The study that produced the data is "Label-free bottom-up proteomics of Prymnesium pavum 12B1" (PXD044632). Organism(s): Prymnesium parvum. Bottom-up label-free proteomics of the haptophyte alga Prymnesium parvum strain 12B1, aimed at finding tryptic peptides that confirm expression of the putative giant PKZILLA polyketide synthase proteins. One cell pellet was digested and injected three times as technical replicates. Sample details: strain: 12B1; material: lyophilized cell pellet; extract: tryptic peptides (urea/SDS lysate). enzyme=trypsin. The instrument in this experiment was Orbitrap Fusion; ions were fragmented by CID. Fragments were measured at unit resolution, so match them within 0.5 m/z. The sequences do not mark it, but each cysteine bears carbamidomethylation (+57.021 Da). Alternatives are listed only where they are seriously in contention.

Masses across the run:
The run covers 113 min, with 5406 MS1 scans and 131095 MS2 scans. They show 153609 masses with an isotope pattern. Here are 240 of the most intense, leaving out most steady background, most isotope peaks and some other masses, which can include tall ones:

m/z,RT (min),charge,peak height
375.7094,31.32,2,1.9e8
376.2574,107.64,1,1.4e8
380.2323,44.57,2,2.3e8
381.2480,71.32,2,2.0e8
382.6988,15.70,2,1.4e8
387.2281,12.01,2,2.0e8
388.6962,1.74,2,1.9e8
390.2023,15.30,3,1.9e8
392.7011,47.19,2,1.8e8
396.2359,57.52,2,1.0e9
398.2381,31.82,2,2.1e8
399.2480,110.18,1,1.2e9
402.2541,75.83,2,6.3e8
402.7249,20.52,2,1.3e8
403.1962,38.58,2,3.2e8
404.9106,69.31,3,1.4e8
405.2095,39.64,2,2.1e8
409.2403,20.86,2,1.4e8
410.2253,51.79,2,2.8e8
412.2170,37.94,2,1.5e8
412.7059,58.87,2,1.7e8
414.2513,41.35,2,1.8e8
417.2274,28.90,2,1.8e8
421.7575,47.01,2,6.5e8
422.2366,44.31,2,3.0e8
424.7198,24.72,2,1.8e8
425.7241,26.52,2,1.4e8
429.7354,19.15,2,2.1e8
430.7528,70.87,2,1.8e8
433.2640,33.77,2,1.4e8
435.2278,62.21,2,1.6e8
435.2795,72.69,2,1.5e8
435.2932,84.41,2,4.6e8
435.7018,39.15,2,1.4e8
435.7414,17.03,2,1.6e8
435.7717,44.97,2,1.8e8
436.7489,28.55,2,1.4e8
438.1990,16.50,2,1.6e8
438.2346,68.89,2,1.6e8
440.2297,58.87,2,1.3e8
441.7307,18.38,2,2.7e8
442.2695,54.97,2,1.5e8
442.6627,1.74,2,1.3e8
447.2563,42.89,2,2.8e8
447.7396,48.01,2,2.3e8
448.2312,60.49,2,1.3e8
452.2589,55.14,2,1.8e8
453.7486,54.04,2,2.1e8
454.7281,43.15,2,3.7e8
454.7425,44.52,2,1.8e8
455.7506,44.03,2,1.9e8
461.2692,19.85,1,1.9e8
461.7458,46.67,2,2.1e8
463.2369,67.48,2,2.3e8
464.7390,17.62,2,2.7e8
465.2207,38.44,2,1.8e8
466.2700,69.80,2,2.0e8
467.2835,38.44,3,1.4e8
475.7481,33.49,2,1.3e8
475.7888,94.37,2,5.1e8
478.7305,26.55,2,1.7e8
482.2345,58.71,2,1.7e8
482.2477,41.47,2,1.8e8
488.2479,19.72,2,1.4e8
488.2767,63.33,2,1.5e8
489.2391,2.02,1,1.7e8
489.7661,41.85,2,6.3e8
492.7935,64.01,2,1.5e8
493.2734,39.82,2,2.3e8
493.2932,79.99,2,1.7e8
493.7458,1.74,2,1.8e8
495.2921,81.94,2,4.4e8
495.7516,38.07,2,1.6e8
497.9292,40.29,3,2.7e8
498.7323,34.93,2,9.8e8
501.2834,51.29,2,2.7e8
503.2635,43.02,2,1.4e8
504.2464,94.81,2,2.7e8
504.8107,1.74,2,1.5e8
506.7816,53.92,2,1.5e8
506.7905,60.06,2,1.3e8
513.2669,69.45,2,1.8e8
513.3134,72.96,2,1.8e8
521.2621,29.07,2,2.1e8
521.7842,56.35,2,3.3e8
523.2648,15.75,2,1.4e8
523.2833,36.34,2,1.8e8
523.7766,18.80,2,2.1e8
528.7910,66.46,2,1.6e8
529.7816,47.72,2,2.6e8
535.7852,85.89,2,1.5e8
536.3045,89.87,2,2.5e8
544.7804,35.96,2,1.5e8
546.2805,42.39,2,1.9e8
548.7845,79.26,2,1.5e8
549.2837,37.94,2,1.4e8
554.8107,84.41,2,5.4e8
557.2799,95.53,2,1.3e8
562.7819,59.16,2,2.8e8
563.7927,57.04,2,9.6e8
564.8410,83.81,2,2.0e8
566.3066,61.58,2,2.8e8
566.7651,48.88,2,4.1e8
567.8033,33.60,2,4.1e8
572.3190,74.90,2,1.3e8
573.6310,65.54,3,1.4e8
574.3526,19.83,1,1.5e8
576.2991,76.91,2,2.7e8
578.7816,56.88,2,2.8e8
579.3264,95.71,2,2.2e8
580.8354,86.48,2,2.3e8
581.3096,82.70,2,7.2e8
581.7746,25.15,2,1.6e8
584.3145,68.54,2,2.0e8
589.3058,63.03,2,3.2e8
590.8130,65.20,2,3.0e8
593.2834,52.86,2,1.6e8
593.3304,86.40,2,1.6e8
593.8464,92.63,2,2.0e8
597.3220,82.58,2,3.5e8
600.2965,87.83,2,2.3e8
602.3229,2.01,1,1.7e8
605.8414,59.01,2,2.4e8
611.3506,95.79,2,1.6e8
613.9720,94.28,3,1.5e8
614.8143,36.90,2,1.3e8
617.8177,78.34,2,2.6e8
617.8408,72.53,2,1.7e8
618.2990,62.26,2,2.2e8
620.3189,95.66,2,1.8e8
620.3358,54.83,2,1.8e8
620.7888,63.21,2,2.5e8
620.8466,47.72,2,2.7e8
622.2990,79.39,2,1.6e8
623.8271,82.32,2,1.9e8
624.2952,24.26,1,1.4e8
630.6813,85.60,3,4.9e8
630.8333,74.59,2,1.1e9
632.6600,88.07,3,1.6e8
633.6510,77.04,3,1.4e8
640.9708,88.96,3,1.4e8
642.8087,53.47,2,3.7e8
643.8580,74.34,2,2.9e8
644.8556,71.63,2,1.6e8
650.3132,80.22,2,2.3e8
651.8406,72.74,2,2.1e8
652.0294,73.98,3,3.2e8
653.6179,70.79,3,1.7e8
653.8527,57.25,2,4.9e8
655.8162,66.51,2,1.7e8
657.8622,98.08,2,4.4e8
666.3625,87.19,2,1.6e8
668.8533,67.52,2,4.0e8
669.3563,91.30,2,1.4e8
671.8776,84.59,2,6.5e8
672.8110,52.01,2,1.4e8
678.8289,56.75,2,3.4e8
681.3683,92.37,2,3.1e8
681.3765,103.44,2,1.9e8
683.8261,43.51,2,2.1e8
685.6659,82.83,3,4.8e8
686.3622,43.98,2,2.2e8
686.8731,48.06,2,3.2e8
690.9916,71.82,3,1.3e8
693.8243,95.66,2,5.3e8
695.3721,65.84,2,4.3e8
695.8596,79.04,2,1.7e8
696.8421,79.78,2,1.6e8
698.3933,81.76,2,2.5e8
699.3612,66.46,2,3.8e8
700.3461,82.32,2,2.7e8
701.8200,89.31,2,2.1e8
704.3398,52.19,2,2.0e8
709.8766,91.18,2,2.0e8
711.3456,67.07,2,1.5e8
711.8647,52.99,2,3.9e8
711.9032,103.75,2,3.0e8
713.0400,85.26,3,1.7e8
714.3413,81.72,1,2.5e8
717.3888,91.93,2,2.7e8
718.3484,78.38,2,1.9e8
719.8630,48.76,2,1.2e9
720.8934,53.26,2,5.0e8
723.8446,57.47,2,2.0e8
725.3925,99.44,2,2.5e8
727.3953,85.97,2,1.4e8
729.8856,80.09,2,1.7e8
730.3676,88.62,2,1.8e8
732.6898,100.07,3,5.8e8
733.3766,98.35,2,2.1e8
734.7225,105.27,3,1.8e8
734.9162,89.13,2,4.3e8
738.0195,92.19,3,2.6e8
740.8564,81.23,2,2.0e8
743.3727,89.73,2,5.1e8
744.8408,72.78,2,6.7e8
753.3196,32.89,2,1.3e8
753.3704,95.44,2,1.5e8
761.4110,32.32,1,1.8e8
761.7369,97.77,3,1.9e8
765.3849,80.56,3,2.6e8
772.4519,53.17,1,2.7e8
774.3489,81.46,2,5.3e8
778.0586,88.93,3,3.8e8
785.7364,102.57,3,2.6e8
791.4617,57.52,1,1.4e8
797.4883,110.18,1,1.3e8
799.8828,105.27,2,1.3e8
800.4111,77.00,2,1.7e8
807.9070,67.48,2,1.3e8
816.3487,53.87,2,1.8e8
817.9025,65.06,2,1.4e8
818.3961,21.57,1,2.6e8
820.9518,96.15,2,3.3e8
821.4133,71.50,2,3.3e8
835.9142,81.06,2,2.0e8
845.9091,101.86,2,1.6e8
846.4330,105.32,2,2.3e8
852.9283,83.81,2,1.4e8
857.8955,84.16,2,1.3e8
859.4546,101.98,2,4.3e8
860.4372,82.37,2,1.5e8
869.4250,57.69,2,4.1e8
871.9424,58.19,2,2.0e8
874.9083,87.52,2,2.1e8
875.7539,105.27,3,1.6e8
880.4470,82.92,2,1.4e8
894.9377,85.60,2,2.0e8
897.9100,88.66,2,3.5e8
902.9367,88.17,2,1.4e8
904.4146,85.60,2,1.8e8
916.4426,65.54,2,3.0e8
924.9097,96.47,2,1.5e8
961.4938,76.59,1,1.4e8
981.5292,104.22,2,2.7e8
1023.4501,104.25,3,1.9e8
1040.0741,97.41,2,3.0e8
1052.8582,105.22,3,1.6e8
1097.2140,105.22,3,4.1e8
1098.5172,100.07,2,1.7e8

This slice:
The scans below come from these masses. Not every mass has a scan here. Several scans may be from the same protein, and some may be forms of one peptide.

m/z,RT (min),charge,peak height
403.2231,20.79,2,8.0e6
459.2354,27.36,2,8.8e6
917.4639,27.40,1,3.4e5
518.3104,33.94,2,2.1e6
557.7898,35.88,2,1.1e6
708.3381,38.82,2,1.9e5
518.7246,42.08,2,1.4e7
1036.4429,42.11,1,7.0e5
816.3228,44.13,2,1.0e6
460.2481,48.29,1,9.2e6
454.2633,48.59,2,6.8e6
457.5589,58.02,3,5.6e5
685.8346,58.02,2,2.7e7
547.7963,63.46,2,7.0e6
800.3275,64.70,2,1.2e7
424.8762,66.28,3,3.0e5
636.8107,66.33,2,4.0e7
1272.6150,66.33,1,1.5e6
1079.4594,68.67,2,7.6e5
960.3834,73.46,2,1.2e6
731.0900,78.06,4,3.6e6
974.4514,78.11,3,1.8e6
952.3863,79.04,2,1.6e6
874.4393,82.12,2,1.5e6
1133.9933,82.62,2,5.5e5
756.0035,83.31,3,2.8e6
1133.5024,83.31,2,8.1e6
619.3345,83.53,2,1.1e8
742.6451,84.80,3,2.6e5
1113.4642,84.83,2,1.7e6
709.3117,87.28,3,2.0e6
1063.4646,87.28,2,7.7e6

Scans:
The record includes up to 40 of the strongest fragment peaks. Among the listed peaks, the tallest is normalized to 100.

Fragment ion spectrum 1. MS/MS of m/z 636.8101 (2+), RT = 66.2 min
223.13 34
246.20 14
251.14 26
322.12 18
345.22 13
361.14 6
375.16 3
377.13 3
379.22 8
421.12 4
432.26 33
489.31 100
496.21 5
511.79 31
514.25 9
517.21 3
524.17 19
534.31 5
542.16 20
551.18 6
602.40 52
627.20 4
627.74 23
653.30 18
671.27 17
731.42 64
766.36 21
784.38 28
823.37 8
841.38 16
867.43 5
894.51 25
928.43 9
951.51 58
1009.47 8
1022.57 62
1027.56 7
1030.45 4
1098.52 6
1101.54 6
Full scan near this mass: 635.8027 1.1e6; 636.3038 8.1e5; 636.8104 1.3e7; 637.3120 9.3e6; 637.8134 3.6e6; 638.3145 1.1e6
Best hit: SYAGYELGSVAR [99%]
Source protein: Uncharacterized protein (AB1Y20_014688, A0AB34IBK7)
Matched peaks:
mz,ion
223.13,a2
246.20,y2
251.14,b2
322.12,b3
345.22,y3
361.14,b4-H2O
379.22,b4
432.26,y4
489.31,y5
511.79,y10++
514.25,a5
524.17,b5-H2O
542.16,b5
602.40,y6
627.74,precursor-H2O++
653.30,b6-H2O
671.27,b6
731.42,y7
766.36,b7-H2O
784.38,b7
823.37,b8-H2O
841.38,b8
894.51,y8
928.43,b9
951.51,y9
1009.47,b10-H2O
1022.57,y10
1027.56,b10
1098.52,b11

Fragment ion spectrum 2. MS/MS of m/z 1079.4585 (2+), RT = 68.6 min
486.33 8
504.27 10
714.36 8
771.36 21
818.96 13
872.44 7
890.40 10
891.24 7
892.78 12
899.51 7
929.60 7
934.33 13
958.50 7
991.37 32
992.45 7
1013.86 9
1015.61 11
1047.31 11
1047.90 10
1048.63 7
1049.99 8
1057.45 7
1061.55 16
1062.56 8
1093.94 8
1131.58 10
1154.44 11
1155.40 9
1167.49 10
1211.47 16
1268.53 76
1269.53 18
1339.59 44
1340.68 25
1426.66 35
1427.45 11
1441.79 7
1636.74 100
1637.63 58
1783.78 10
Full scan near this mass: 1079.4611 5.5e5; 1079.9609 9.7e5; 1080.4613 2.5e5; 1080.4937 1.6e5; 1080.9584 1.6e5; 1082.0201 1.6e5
Best hit: TTTAM[Oxidation]PLSAGGYGYGM[Oxidation]DNYR [99%]
Source protein: Uncharacterized protein (AB1Y20_014688, A0AB34IBK7)
Matched peaks:
mz,ion
504.27,b5-H2O
771.36,y6
818.96,y15++
872.44,b9-H2O
890.40,b9
891.24,b9 iso1
892.78,y16++
929.60,b10-H2O
934.33,y7
991.37,y8
992.45,y8 iso1
1154.44,y9
1155.40,y9 iso1
1167.49,b12
1211.47,y10
1268.53,y11
1269.53,y11 iso1
1339.59,y12
1340.68,y12 iso1
1426.66,y13 or b15-H2O
1636.74,y15
1637.63,y15 iso1
1783.78,y16

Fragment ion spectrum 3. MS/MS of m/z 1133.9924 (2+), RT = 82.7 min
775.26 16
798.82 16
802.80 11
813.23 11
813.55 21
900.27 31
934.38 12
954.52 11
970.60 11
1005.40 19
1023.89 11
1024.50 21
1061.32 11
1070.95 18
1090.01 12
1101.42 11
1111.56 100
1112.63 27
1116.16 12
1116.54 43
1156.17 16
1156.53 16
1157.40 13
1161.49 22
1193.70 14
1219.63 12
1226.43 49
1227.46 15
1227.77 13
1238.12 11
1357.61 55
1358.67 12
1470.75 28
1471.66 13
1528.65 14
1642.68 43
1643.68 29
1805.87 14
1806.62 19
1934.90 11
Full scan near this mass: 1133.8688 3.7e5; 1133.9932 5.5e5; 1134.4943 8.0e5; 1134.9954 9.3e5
Best hit: TTTSAYN[Deamidated]GLMDPNSPYGYGTR [50%] / none of these [50%]
Source protein: Uncharacterized protein (AB1Y20_014688, A0AB34IBK7), if the peptide is right
Matched peaks:
mz,ion
813.55,y7
900.27,y8
1024.50,b10-NH3
1111.56,y10
1112.63,y10 iso1
1156.53,b11
1157.40,b11 iso1
1226.43,y11
1227.46,y11 iso1
1357.61,y12
1358.67,y12 iso1
1470.75,y13
1471.66,y13 iso1
1642.68,y15
1643.68,y15 iso1
1805.87,y16
1934.90,b18

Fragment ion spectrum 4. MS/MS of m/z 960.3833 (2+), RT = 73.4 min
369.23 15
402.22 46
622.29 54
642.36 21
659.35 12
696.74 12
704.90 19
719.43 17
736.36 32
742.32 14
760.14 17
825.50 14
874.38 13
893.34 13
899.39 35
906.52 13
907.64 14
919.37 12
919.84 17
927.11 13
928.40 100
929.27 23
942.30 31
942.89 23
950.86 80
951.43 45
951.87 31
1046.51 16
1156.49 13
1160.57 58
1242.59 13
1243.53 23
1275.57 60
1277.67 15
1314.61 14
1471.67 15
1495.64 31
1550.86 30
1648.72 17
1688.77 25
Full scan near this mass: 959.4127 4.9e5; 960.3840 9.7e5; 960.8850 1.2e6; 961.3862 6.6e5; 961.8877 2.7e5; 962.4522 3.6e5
Best hit: M[Oxidation]GGYGYDNM[Oxidation]YNGYGLGR [99%]
Source protein: Uncharacterized protein (AB1Y20_014688, A0AB34IBK7)
Matched peaks:
mz,ion
402.22,y4
622.29,y6
719.43,y7-NH3
736.36,y7
742.32,b7-H2O
760.14,b7
874.38,b8
899.39,y8
951.43,precursor-H2O++
1046.51,y9
1160.57,y10
1275.57,y11
1495.64,y13
1688.77,b15

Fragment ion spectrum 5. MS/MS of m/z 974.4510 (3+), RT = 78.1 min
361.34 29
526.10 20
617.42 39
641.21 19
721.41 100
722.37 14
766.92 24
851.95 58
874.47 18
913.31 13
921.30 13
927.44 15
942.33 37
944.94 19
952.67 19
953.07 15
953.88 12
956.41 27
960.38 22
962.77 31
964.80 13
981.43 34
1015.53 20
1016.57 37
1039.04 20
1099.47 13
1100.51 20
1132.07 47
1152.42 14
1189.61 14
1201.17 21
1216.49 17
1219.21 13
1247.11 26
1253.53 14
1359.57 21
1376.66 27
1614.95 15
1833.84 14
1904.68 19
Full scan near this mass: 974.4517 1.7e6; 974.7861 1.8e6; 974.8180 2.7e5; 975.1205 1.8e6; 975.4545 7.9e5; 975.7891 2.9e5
Best hit: EGGGKDDWDGSDAVRPYTPVSDNSVLGK [90%]
Source protein: NADH-cytochrome b5 reductase (AB1Y20_009345, A0AB34K1W3)
Matched peaks:
mz,ion
617.42,y6
641.21,b7-H2O
766.92,y14++
851.95,y16++
874.47,y24+++
942.33,b9-H2O
944.94,b18-H2O++
953.07,y18++
960.38,b9
981.43,y19++
1015.53,y10
1039.04,y20++
1099.47,y11-NH3
1132.07,y21++
1189.61,y22++
1201.17,b23-H2O++
1247.11,y23++
1253.53,b24++
1359.57,b26++
1376.66,y13

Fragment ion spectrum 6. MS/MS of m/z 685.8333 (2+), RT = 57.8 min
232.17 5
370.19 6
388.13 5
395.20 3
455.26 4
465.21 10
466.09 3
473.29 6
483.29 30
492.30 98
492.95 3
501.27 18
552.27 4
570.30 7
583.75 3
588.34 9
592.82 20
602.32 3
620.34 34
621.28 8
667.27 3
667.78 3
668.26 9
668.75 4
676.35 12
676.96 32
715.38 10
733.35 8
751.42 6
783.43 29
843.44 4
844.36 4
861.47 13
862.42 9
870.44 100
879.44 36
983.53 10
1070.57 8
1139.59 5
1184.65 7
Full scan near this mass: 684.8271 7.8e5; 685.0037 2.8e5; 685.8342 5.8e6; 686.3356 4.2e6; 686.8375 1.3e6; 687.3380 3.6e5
Best hit: SVNSLSYQPYGR [99%]
Source protein: Uncharacterized protein (AB1Y20_014688, A0AB34IBK7)
Matched peaks:
mz,ion
232.17,y2
370.19,b4-H2O
388.13,b4
395.20,y3
473.29,a5
483.29,b5-H2O
492.30,y4
501.27,b5
570.30,b6-H2O
588.34,b6
592.82,y10++
602.32,y5-H2O
620.34,y5
621.28,y5 iso1
676.96,precursor-H2O++
733.35,b7-H2O
751.42,b7
783.43,y6
861.47,b8-H2O
870.44,y7
879.44,b8
983.53,y8
1070.57,y9
1139.59,b10
1184.65,y10

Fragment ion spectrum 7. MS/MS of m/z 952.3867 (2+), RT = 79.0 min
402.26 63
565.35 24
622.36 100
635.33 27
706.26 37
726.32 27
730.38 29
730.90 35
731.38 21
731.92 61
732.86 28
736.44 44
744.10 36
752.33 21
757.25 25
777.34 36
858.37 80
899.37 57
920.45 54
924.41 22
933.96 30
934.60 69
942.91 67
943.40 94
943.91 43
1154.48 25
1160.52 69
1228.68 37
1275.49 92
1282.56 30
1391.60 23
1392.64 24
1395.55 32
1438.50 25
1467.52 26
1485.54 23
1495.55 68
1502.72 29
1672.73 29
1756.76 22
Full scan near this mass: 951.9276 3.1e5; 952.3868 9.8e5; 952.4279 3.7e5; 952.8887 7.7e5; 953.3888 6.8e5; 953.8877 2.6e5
Relative to scan 4, the neutral mass is about 15.99 Da lighter. The peaks in common include scan 4's y4, y6, y7, y8, y10, y11 and y13. Shifted by that mass: that scan's b7 to 744.10, b8 to 858.37, b15 to 1672.73.
Best hit: MGGYGYDNM[Oxidation]YNGYGLGR [99%]
Source protein: Uncharacterized protein (AB1Y20_014688, A0AB34IBK7)
Matched peaks:
mz,ion
402.26,y4
565.35,y5
622.36,y6
726.32,b7-H2O
736.44,y7
744.10,b7
858.37,b8
899.37,y8
943.40,precursor-H2O++
1160.52,y10
1275.49,y11
1282.56,b11
1438.50,y12
1485.54,b13-NH3
1495.55,y13
1502.72,b13
1672.73,b15

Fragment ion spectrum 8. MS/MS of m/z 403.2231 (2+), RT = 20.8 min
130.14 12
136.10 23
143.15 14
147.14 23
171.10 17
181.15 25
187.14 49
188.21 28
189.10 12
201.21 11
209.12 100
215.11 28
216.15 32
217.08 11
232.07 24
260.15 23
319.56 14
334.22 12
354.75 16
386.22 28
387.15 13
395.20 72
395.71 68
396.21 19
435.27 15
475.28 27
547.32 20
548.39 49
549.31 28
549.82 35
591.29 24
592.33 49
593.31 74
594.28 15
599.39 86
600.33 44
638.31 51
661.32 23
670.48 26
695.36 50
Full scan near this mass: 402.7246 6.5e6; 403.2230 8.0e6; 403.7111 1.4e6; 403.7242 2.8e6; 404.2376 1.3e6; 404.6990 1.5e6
Best hit: no peptide assigned

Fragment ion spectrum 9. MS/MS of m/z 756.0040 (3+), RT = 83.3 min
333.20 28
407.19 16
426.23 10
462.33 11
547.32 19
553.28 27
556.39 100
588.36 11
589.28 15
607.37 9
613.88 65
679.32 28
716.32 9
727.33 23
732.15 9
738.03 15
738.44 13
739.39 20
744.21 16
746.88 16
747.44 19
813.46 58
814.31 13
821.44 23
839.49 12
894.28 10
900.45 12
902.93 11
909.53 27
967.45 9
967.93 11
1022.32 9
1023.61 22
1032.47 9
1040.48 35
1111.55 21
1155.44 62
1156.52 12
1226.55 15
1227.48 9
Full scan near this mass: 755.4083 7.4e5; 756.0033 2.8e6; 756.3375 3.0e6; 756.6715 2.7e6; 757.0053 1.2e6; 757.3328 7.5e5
Best hit: TTTSAYNGLMDPNSPYGYGTR [99%]
Source protein: Uncharacterized protein (AB1Y20_014688, A0AB34IBK7)
Matched peaks:
mz,ion
333.20,y3
407.19,y7++
462.33,b5
547.32,y10-H2O++
553.28,y5
556.39,y10++
607.37,b6-H2O
613.88,y11++
679.32,y12++
716.32,y6
739.39,b7
813.46,y7
814.31,y7 iso1
821.44,y15++
900.45,y8
902.93,y16++
909.53,b9
967.45,b18++
1023.61,y19-H2O++
1032.47,y19++
1040.48,b10
1111.55,y10
1155.44,b11
1156.52,b11 iso1
1226.55,y11
1227.48,y11 iso1

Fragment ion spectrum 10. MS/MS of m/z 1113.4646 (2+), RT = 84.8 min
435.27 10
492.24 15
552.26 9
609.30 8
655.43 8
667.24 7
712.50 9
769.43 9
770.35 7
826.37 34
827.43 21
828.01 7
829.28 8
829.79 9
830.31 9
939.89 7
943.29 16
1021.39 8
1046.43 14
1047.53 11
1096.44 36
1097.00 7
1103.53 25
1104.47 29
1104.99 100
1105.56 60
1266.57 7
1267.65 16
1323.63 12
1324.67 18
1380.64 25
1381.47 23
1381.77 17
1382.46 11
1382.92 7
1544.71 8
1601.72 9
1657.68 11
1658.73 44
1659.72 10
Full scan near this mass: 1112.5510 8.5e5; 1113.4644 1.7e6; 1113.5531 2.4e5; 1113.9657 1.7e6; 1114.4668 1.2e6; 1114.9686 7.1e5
Best hit: QGYGYGGYGGYGGYGGGYGPYR [99%]
Source protein: Uncharacterized protein (AB1Y20_014688, A0AB34IBK7)
Matched peaks:
mz,ion
435.27,y3
492.24,y4
552.26,b5-NH3
609.30,b6-NH3
655.43,y5
712.50,y6
769.43,y7
826.37,y8
827.43,y8 iso1
829.28,b8-NH3 or y17++
939.89,y19++
943.29,b10-NH3
1046.43,y10
1047.53,y10 iso1
1103.53,y11
1104.47,precursor-H2O++
1266.57,y12
1323.63,y13
1380.64,y14
1381.47,y14 iso1
1657.68,y17

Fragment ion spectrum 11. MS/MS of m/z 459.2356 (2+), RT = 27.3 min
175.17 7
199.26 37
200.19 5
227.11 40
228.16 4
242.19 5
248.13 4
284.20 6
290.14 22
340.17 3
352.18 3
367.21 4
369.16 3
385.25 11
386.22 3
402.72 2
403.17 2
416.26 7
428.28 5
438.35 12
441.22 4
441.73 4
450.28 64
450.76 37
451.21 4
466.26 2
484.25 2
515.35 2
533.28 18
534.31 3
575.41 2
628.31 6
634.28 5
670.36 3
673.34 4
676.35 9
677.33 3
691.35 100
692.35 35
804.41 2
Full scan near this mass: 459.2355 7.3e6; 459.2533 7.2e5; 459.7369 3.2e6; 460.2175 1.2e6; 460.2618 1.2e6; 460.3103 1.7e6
Best hit: LLGTAGDDR [99%]
Source protein: NADH-cytochrome b5 reductase (AB1Y20_009345, A0AB34K1W3)
Matched peaks:
mz,ion
175.17,y1
199.26,a2
227.11,b2
284.20,b3
290.14,y2
367.21,b4-H2O
385.25,b4
386.22,b4 iso1
402.72,y8++
428.28,a5
438.35,b5-H2O
450.28,precursor-H2O++
533.28,y5
534.31,y5 iso1
628.31,b7
634.28,y6
673.34,y7-H2O
691.35,y7
692.35,y7 iso1
804.41,y8

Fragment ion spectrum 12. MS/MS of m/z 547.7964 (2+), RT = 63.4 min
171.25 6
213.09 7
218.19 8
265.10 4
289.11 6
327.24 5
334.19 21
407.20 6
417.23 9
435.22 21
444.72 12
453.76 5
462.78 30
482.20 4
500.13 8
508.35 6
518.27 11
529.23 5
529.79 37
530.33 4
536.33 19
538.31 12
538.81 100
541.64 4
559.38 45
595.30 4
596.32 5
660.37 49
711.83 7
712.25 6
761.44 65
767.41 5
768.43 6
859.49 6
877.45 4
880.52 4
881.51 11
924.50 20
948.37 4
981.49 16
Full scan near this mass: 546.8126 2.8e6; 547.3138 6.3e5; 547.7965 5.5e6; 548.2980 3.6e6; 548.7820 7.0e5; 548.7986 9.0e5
Best hit: LGYTTPMIAK [99%]
Source protein: NADH-cytochrome b5 reductase (AB1Y20_009345, A0AB34K1W3)
Matched peaks:
mz,ion
171.25,b2
218.19,y2
334.19,b3
407.20,a4
417.23,b4-H2O
435.22,b4
453.76,y8-H2O++
462.78,y8++
508.35,a5
518.27,b5-H2O
536.33,b5
538.81,precursor-H2O++
559.38,y5
660.37,y6
761.44,y7
859.49,b8-H2O
877.45,b8
924.50,y8
948.37,b9
981.49,y9

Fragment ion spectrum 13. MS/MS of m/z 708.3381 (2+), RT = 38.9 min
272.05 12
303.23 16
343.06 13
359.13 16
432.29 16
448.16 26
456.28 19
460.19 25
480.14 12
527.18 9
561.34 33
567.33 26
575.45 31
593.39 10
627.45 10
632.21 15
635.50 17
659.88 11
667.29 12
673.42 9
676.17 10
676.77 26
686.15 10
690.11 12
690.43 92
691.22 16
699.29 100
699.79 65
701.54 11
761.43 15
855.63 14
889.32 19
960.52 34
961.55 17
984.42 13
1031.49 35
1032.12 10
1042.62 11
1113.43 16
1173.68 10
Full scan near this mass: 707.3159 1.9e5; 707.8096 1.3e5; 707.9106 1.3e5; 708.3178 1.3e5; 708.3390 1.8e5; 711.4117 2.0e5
Best hit: EAALAAQEAEEQR [99%]
Source protein: GRIP domain-containing protein (AB1Y20_012195, A0AB34IRF5)
Matched peaks:
mz,ion
272.05,b3
303.23,y2
432.29,y3
456.28,b5
527.18,b6
561.34,y4
632.21,y5
699.29,precursor-H2O++
761.43,y6
889.32,y7
960.52,y8
961.55,y8 iso1
984.42,b10
1031.49,y9
1113.43,b11

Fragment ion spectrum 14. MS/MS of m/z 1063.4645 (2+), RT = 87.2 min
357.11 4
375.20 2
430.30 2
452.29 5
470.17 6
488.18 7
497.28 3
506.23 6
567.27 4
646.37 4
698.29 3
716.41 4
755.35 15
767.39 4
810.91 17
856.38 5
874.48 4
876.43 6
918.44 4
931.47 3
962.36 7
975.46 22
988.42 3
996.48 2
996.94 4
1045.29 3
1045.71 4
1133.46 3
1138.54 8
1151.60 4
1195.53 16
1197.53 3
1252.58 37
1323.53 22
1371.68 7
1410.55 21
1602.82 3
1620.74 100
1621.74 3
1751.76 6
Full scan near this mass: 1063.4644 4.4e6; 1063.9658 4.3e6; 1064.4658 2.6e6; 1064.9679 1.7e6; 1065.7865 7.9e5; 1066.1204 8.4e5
Best hit: TTTAMPLSAGGYGYGMDNYR [99%]
Source protein: Uncharacterized protein (AB1Y20_014688, A0AB34IBK7)
Matched peaks:
mz,ion
357.11,b4-H2O
375.20,b4
452.29,y3
488.18,b5-H2O
506.23,b5
567.27,y4
698.29,y5
716.41,b7
755.35,y6
810.91,y15++
856.38,b9-H2O
874.48,b9
876.43,y16++
918.44,y7
931.47,b10
975.46,y8
988.42,b11
1133.46,b12-H2O
1138.54,y9
1151.60,b12
1195.53,y10
1252.58,y11
1323.53,y12
1371.68,b14
1410.55,y13
1602.82,y15-H2O
1620.74,y15
1621.74,y15 iso1
1751.76,y16

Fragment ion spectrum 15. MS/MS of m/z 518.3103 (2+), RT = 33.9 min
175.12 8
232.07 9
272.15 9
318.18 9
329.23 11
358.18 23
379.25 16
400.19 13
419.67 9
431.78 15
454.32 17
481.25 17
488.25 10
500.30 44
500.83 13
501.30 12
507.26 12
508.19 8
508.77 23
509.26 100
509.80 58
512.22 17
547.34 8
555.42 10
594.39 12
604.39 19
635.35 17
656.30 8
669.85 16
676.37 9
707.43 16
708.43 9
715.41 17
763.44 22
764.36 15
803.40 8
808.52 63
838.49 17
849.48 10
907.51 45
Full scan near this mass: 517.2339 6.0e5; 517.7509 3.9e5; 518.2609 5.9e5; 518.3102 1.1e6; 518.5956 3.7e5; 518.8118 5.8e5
Best hit: KVTLIYGNK [99%]
Source protein: NADH-cytochrome b5 reductase (AB1Y20_009345, A0AB34K1W3)
Matched peaks:
mz,ion
318.18,y3
329.23,b3
454.32,y8++
481.25,y4
509.26,precursor-H2O++
555.42,b5
594.39,y5
707.43,y6
708.43,y6 iso1
808.52,y7
907.51,y8

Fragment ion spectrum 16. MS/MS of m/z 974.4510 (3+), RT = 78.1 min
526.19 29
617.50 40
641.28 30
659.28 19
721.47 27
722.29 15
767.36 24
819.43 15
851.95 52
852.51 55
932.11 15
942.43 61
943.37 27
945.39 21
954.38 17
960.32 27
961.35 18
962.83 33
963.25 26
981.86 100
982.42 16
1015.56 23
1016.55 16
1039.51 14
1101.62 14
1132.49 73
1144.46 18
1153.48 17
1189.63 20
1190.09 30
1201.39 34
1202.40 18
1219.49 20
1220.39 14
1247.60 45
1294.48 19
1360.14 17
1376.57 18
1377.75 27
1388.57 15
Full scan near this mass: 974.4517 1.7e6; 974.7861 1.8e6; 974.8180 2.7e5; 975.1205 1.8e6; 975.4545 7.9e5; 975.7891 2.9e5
Same precursor as scan 5 and at about the same time. The peaks in common include scan 5's y6, y10, y14++, y16++, y19++, y20++, y21++ and y22++.
Best hit: EGGGKDDWDGSDAVRPYTPVSDNSVLGK [90%]
Source protein: NADH-cytochrome b5 reductase (AB1Y20_009345, A0AB34K1W3)
Matched peaks:
mz,ion
526.19,b6-H2O
617.50,y6
641.28,b7-H2O
659.28,b7
767.36,y14++
819.43,y8
851.95,y16++
942.43,b9-H2O
945.39,b18-NH3++ or b18-H2O++
954.38,b18++
960.32,b9
961.35,b9 iso1
981.86,y19++
1015.56,y10
1016.55,y10 iso1
1039.51,y20++
1132.49,y21++
1153.48,b22++
1189.63,y22++
1219.49,b12
1220.39,b12 iso1

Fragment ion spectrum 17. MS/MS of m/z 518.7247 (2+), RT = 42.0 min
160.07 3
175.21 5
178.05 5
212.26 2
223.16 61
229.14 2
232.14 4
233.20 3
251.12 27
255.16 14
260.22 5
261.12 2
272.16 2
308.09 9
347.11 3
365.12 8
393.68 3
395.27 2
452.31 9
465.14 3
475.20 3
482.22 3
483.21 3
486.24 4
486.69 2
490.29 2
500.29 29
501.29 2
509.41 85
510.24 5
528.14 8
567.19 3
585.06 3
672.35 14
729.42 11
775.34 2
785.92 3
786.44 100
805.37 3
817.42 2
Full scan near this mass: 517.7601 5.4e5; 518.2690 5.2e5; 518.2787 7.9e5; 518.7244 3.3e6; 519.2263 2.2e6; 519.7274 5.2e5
Best hit: SYGGYGGYGR [99%]
Source protein: Uncharacterized protein (AB1Y20_014688, A0AB34IBK7)
Matched peaks:
mz,ion
175.21,y1
223.16,a2
232.14,y2
251.12,b2
255.16,y5++
308.09,b3
347.11,b4-H2O
393.68,y8++
395.27,y3
452.31,y4
475.20,y9++
500.29,a5
509.41,y5
528.14,b5
567.19,b6-H2O
672.35,y6
729.42,y7
786.44,y8
805.37,b8

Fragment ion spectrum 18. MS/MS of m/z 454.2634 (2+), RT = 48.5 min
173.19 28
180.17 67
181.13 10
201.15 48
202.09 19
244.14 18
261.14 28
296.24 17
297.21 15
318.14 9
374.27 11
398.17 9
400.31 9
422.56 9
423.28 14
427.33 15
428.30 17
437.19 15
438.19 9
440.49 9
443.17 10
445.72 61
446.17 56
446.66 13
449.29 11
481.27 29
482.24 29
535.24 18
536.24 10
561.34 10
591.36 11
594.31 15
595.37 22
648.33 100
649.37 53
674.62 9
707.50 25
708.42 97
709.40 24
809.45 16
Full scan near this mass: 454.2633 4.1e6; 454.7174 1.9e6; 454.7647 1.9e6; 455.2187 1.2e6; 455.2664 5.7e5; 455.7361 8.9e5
Relative to scan 15, the neutral mass is about 128.09 Da lighter. The peaks in common include scan 15's y3, y4, y5 and y6. Moved by the same mass: scan 15's b3 to 201.15 (b2 here), b5 to 427.33 (b4 here).
Best hit: VTLIYGNK [99%]
Source protein: NADH-cytochrome b5 reductase (AB1Y20_009345, A0AB34K1W3)
Matched peaks:
mz,ion
173.19,a2
201.15,b2
244.14,y2-NH3
261.14,y2
296.24,b3-H2O
318.14,y3
427.33,b4
445.72,precursor-H2O++
446.17,precursor-NH3++
481.27,y4
594.31,y5
707.50,y6

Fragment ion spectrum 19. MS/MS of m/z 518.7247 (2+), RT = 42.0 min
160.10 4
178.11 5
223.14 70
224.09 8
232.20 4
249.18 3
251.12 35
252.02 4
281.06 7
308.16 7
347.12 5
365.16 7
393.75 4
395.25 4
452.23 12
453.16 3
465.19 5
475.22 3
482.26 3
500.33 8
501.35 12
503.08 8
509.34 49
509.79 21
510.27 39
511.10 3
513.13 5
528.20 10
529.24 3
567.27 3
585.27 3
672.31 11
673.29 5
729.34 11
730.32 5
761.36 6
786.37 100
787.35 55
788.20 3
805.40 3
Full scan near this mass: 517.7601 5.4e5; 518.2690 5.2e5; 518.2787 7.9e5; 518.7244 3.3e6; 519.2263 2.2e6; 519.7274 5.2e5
Same precursor as scan 17 and at about the same time. Shared peaks include scan 17's y3, y4, y5, y6, y7, y8, y8++ and y9++.
Best hit: SYGGYGGYGR [99%]
Source protein: Uncharacterized protein (AB1Y20_014688, A0AB34IBK7)
Matched peaks:
mz,ion
223.14,a2
232.20,y2
251.12,b2
308.16,b3
347.12,b4-H2O
365.16,b4
393.75,y8++
395.25,y3
452.23,y4
453.16,y4 iso1
475.22,y9++
500.33,a5
509.34,y5
509.79,precursor-H2O++
528.20,b5
529.24,b5 iso1
567.27,b6-H2O
585.27,b6
672.31,y6
673.29,y6 iso1
729.34,y7
730.32,y7 iso1
786.37,y8
787.35,y8 iso1
805.40,b8

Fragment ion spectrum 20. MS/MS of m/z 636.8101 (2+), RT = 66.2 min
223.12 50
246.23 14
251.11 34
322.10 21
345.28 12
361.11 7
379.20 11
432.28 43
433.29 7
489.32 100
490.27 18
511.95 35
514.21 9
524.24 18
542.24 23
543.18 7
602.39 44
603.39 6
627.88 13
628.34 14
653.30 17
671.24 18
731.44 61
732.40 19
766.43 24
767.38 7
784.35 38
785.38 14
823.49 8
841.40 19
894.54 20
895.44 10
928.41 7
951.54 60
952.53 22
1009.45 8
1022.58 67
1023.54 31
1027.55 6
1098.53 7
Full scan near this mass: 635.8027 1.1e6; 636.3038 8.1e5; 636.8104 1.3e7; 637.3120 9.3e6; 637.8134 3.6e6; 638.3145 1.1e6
The same precursor as scan 1 and at about the same time. Recurring here: that scan's y4, y5, y6, y7, y8, y9, y10 and y10++.
Best hit: SYAGYELGSVAR [99%]
Source protein: Uncharacterized protein (AB1Y20_014688, A0AB34IBK7)
Matched peaks:
mz,ion
223.12,a2
246.23,y2
251.11,b2
322.10,b3
345.28,y3
361.11,b4-H2O
379.20,b4
432.28,y4
433.29,y4 iso1
489.32,y5
490.27,y5 iso1
511.95,y10++
514.21,a5
524.24,b5-H2O
542.24,b5
543.18,b5 iso1
602.39,y6
603.39,y6 iso1
627.88,precursor-H2O++
653.30,b6-H2O
671.24,b6
731.44,y7
732.40,y7 iso1
766.43,b7-H2O
784.35,b7
785.38,b7 iso1
823.49,b8-H2O
841.40,b8
894.54,y8
895.44,y8 iso1
928.41,b9
951.54,y9
952.53,y9 iso1
1009.45,b10-H2O
1022.58,y10
1023.54,y10 iso1
1027.55,b10
1098.53,b11

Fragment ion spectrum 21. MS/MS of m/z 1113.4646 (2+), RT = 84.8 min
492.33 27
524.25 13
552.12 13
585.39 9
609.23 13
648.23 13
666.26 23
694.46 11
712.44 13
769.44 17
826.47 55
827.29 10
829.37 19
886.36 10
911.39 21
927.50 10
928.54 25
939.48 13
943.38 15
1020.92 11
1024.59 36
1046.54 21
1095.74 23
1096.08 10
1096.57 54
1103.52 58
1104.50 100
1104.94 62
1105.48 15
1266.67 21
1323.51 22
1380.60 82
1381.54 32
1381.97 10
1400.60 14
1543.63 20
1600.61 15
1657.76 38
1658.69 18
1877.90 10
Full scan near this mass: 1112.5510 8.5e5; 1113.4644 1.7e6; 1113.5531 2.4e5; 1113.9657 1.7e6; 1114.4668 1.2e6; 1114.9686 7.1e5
The same precursor as scan 10 and at about the same time. Shared peaks include scan 10's y8, y10, y11, y12, y13, y14, y17 and y19++.
Best hit: QGYGYGGYGGYGGYGGGYGPYR [99%]
Source protein: Uncharacterized protein (AB1Y20_014688, A0AB34IBK7)
Matched peaks:
mz,ion
492.33,y4
552.12,b5-NH3 or y11++
609.23,b6-NH3
666.26,b7-NH3
694.46,y6-H2O
712.44,y6
769.44,y7
826.47,y8
827.29,y8 iso1
829.37,b8-NH3
886.36,b9-NH3
939.48,y19++
943.38,b10-NH3
1020.92,y20++
1046.54,y10
1103.52,y11
1104.50,precursor-H2O++
1266.67,y12
1323.51,y13
1380.60,y14
1381.54,y14 iso1
1400.60,b14
1543.63,y15
1600.61,y16
1657.76,y17
1658.69,y17 iso1
1877.90,y19

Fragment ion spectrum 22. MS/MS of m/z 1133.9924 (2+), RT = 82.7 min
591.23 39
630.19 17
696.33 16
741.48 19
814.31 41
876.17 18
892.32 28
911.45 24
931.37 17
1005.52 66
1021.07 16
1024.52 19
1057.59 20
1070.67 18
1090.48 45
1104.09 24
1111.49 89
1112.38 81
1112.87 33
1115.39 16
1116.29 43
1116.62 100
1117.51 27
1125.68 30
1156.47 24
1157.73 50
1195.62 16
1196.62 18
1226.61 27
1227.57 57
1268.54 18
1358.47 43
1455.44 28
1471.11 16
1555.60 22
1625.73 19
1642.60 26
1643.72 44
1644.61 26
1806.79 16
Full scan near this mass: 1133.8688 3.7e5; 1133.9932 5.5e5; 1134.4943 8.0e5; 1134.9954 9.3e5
Best hit: no confident match

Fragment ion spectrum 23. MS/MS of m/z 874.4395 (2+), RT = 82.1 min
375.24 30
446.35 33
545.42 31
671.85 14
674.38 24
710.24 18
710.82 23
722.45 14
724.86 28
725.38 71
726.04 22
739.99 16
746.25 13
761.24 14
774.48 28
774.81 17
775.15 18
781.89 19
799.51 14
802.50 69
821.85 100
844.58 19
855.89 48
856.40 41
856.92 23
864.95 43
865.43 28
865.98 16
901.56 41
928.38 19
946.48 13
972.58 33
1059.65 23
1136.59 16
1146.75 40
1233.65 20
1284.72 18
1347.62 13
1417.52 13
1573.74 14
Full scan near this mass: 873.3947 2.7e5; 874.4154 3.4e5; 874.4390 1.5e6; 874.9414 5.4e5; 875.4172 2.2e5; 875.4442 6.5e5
Best hit: EALSNSSSAVQEVASLR [99%]
Source protein: GRIP domain-containing protein (AB1Y20_012195, A0AB34IRF5)
Matched peaks:
mz,ion
375.24,y3
446.35,y4
545.42,y5
674.38,y6
774.48,y15++
802.50,y7
864.95,precursor-H2O++
901.56,y8
946.48,b10
972.58,y9
1059.65,y10
1146.75,y11
1233.65,y12
1284.72,b13-H2O
1347.62,y13
1573.74,b16

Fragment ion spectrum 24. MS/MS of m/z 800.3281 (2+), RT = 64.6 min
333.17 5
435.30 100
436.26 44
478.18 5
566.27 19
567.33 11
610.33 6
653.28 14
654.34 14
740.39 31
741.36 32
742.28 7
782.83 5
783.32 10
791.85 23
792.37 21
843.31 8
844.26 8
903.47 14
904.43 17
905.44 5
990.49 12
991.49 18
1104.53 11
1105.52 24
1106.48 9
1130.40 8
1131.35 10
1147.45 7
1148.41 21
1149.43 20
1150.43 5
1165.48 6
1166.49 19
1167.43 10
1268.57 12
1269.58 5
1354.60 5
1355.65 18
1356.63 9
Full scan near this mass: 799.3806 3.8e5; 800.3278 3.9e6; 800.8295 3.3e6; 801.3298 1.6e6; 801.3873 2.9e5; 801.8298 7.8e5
Best hit: MNSYNSYSSMPYR [99%]
Source protein: Uncharacterized protein (AB1Y20_014688, A0AB34IBK7)
Matched peaks:
mz,ion
333.17,b3
435.30,y3
478.18,b4-H2O
566.27,y4
610.33,b5
653.28,y5
740.39,y6
843.31,b7-NH3
903.47,y7
990.49,y8
1104.53,y9
1147.45,b10-H2O
1148.41,b10-NH3
1165.48,b10
1354.60,y11

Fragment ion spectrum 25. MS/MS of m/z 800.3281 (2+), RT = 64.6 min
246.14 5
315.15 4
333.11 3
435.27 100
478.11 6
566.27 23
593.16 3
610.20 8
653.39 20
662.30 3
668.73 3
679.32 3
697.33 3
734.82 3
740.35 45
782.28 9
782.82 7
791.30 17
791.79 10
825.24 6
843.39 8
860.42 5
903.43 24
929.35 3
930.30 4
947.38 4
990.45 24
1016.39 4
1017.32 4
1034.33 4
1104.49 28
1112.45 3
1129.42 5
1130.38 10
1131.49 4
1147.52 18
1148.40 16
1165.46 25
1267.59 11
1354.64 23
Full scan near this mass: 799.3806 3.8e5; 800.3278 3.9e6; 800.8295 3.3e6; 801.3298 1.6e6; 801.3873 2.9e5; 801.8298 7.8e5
Same precursor as scan 24 and at about the same time. The peaks in common include scan 24's y3, y4, y5, y6, y7, y8, y9 and y11.
Best hit: MNSYNSYSSMPYR [99%]
Source protein: Uncharacterized protein (AB1Y20_014688, A0AB34IBK7)
Matched peaks:
mz,ion
246.14,b2
315.15,b3-H2O
333.11,b3
435.27,y3
478.11,b4-H2O
566.27,y4
593.16,b5-NH3
610.20,b5
653.39,y5
679.32,b6-H2O
697.33,b6
734.82,y12++
740.35,y6
791.30,precursor-H2O++
843.39,b7-NH3
860.42,b7
903.43,y7
929.35,b8-H2O
930.30,b8-NH3
947.38,b8
990.45,y8
1016.39,b9-H2O
1034.33,b9
1104.49,y9
1147.52,b10-H2O
1165.46,b10
1267.59,y10
1354.64,y11

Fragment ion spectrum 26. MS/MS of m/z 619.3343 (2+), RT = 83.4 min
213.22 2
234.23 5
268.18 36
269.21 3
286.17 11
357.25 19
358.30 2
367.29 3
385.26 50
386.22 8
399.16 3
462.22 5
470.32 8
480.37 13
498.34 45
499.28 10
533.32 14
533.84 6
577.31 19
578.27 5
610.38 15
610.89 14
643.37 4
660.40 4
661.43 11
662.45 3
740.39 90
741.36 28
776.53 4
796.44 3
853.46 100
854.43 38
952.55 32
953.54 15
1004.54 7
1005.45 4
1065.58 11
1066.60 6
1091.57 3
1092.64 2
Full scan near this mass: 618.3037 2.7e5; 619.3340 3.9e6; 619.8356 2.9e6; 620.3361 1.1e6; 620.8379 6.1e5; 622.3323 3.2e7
Best hit: unknown

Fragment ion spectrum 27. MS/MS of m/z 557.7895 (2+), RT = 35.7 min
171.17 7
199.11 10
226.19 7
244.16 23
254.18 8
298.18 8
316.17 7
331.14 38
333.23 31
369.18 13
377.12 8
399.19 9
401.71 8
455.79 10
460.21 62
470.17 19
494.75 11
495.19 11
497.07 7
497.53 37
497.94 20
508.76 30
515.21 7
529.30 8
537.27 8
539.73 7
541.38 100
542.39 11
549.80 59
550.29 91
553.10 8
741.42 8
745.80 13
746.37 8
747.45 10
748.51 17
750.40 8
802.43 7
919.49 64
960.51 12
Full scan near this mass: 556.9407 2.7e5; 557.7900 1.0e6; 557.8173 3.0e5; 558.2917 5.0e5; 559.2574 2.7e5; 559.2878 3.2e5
Best hit: unassigned

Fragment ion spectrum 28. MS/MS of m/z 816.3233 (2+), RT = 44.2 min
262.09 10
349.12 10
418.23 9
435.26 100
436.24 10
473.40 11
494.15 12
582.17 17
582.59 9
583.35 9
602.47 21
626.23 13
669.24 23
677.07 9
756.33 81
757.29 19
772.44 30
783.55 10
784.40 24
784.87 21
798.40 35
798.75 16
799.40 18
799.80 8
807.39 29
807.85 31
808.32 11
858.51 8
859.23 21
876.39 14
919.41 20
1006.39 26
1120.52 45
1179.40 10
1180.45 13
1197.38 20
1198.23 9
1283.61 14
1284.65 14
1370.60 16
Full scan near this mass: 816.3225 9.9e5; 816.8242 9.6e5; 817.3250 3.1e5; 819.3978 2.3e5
Best hit: M[Oxidation]NSYNSYSSM[Oxidation]PYR [99%]
Source protein: Uncharacterized protein (AB1Y20_014688, A0AB34IBK7)
Matched peaks:
mz,ion
262.09,b2
349.12,b3
418.23,y3-NH3
435.26,y3
436.24,y3 iso1
494.15,b4-H2O
582.17,y4
626.23,b5
669.24,y5
756.33,y6
757.29,y6 iso1
807.39,precursor-H2O++
859.23,b7-NH3
876.39,b7
919.41,y7
1006.39,y8
1120.52,y9
1179.40,b10-H2O
1180.45,b10-NH3
1197.38,b10
1198.23,b10 iso1
1283.61,y10
1284.65,y10 iso1
1370.60,y11

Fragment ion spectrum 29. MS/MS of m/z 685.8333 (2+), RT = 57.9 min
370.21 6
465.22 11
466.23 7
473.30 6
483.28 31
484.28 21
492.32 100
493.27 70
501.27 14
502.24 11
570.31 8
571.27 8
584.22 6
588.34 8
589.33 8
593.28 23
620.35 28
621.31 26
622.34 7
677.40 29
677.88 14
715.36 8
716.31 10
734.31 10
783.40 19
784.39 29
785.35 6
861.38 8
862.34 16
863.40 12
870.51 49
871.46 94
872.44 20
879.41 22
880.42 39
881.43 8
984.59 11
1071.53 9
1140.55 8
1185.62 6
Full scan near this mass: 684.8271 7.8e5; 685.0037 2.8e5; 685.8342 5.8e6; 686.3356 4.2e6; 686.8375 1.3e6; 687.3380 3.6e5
Same precursor as scan 6 and at about the same time. Recurring here: that scan's b5, b6, b8, y4, y5, y6, y7 and y10++.
Best hit: SVNSLSYQPYGR [90%]
Source protein: Uncharacterized protein (AB1Y20_014688, A0AB34IBK7)
Matched peaks:
mz,ion
370.21,b4-H2O
473.30,a5
483.28,b5-H2O
492.32,y4
501.27,b5
570.31,b6-H2O
588.34,b6
593.28,y10++
620.35,y5
734.31,b7-NH3
783.40,y6
861.38,b8-H2O
862.34,b8-NH3
870.51,y7
879.41,b8

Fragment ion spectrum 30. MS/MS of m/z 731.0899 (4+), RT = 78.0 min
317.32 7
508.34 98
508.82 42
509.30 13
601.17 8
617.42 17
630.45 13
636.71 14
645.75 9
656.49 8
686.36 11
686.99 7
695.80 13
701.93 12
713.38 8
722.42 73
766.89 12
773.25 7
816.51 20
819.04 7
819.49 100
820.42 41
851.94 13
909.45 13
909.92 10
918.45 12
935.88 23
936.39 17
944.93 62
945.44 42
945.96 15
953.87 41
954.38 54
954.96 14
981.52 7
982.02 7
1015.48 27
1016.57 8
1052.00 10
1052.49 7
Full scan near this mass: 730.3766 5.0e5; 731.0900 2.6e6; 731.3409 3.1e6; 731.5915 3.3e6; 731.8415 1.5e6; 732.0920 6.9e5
Same neutral mass as scan 5, in a different charge state and at about the same time. Recurring here: scan 5's y6, y10, y14++, y16++ and y19++.
Best hit: EGGGKDDWDGSDAVRPYTPVSDNSVLGK [90%]
Source protein: NADH-cytochrome b5 reductase (AB1Y20_009345, A0AB34K1W3)
Matched peaks:
mz,ion
317.32,y3
508.34,y10++
617.42,y6
645.75,b13++
686.36,b14-H2O++
701.93,b20+++
766.89,y14++
773.25,b15++
816.51,y15++
819.49,y8
820.42,y8 iso1
851.94,y16++
909.45,y17++
918.45,y9
944.93,b18-H2O++
954.38,b18++
981.52,y19++
1015.48,y10
1016.57,y10 iso1
1052.00,b20++

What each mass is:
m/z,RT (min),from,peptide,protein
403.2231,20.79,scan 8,not assigned,-
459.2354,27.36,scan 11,LLGTAGDDR,NADH-cytochrome b5 reductase (A0AB34K1W3)
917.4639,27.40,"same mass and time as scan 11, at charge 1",LLGTAGDDR,NADH-cytochrome b5 reductase (A0AB34K1W3)
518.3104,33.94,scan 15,KVTLIYGNK,NADH-cytochrome b5 reductase (A0AB34K1W3)
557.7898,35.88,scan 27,not assigned,-
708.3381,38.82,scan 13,EAALAAQEAEEQR,GRIP domain-containing protein (A0AB34IRF5)
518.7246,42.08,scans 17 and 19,SYGGYGGYGR,Uncharacterized protein (A0AB34IBK7)
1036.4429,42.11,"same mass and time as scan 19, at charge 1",SYGGYGGYGR,Uncharacterized protein (A0AB34IBK7)
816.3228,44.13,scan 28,M[Oxidation]NSYNSYSSM[Oxidation]PYR,Uncharacterized protein (A0AB34IBK7)
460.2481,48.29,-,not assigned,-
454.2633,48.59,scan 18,VTLIYGNK,NADH-cytochrome b5 reductase (A0AB34K1W3)
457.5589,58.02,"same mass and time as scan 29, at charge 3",SVNSLSYQPYGR,Uncharacterized protein (A0AB34IBK7)
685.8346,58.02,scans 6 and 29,SVNSLSYQPYGR,Uncharacterized protein (A0AB34IBK7)
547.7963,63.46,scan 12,LGYTTPMIAK,NADH-cytochrome b5 reductase (A0AB34K1W3)
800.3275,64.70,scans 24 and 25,MNSYNSYSSMPYR,Uncharacterized protein (A0AB34IBK7)
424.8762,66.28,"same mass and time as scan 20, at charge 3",SYAGYELGSVAR,Uncharacterized protein (A0AB34IBK7)
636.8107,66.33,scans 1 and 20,SYAGYELGSVAR,Uncharacterized protein (A0AB34IBK7)
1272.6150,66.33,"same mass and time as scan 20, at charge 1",SYAGYELGSVAR,Uncharacterized protein (A0AB34IBK7)
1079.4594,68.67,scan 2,TTTAM[Oxidation]PLSAGGYGYGM[Oxidation]DNYR,Uncharacterized protein (A0AB34IBK7)
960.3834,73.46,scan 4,M[Oxidation]GGYGYDNM[Oxidation]YNGYGLGR,Uncharacterized protein (A0AB34IBK7)
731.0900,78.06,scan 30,EGGGKDDWDGSDAVRPYTPVSDNSVLGK,NADH-cytochrome b5 reductase (A0AB34K1W3)
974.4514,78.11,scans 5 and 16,EGGGKDDWDGSDAVRPYTPVSDNSVLGK,NADH-cytochrome b5 reductase (A0AB34K1W3)
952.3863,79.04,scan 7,MGGYGYDNM[Oxidation]YNGYGLGR,Uncharacterized protein (A0AB34IBK7)
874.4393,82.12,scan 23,EALSNSSSAVQEVASLR,GRIP domain-containing protein (A0AB34IRF5)
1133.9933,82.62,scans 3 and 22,TTTSAYN[Deamidated]GLMDPNSPYGYGTR (only a guess),"Uncharacterized protein (A0AB34IBK7), if the peptide is right"
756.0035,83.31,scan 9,TTTSAYNGLMDPNSPYGYGTR,Uncharacterized protein (A0AB34IBK7)
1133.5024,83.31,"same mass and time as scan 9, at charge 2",TTTSAYNGLMDPNSPYGYGTR,Uncharacterized protein (A0AB34IBK7)
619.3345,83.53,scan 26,not assigned,-
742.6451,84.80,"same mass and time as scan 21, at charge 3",QGYGYGGYGGYGGYGGGYGPYR,Uncharacterized protein (A0AB34IBK7)
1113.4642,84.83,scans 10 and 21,QGYGYGGYGGYGGYGGGYGPYR,Uncharacterized protein (A0AB34IBK7)
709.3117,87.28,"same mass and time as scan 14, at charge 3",TTTAMPLSAGGYGYGMDNYR,Uncharacterized protein (A0AB34IBK7)
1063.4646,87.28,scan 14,TTTAMPLSAGGYGYGMDNYR,Uncharacterized protein (A0AB34IBK7)

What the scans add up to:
- Scans 1, 2, 4, 6, 7, 9, 10, 14, 17, 19, 20, 21, 24, 25, 28 and 29: 8 peptides of Uncharacterized protein (AB1Y20_014688, A0AB34IBK7). These scans cover residues 55-116, 159-180, 201-220, 334-343 and 352-364 of its 371 residues. Scan 3 may belong here too.
- Scans 5, 11, 12, 15, 16, 18 and 30: 5 peptides of NADH-cytochrome b5 reductase (AB1Y20_009345, A0AB34K1W3). These scans cover residues 63-90, 156-173 and 274-283 of its 284 residues.
- Scans 13 and 23: 2 peptides of GRIP domain-containing protein (AB1Y20_012195, A0AB34IRF5). These scans cover residues 245-261 and 671-683 of its 1844 residues.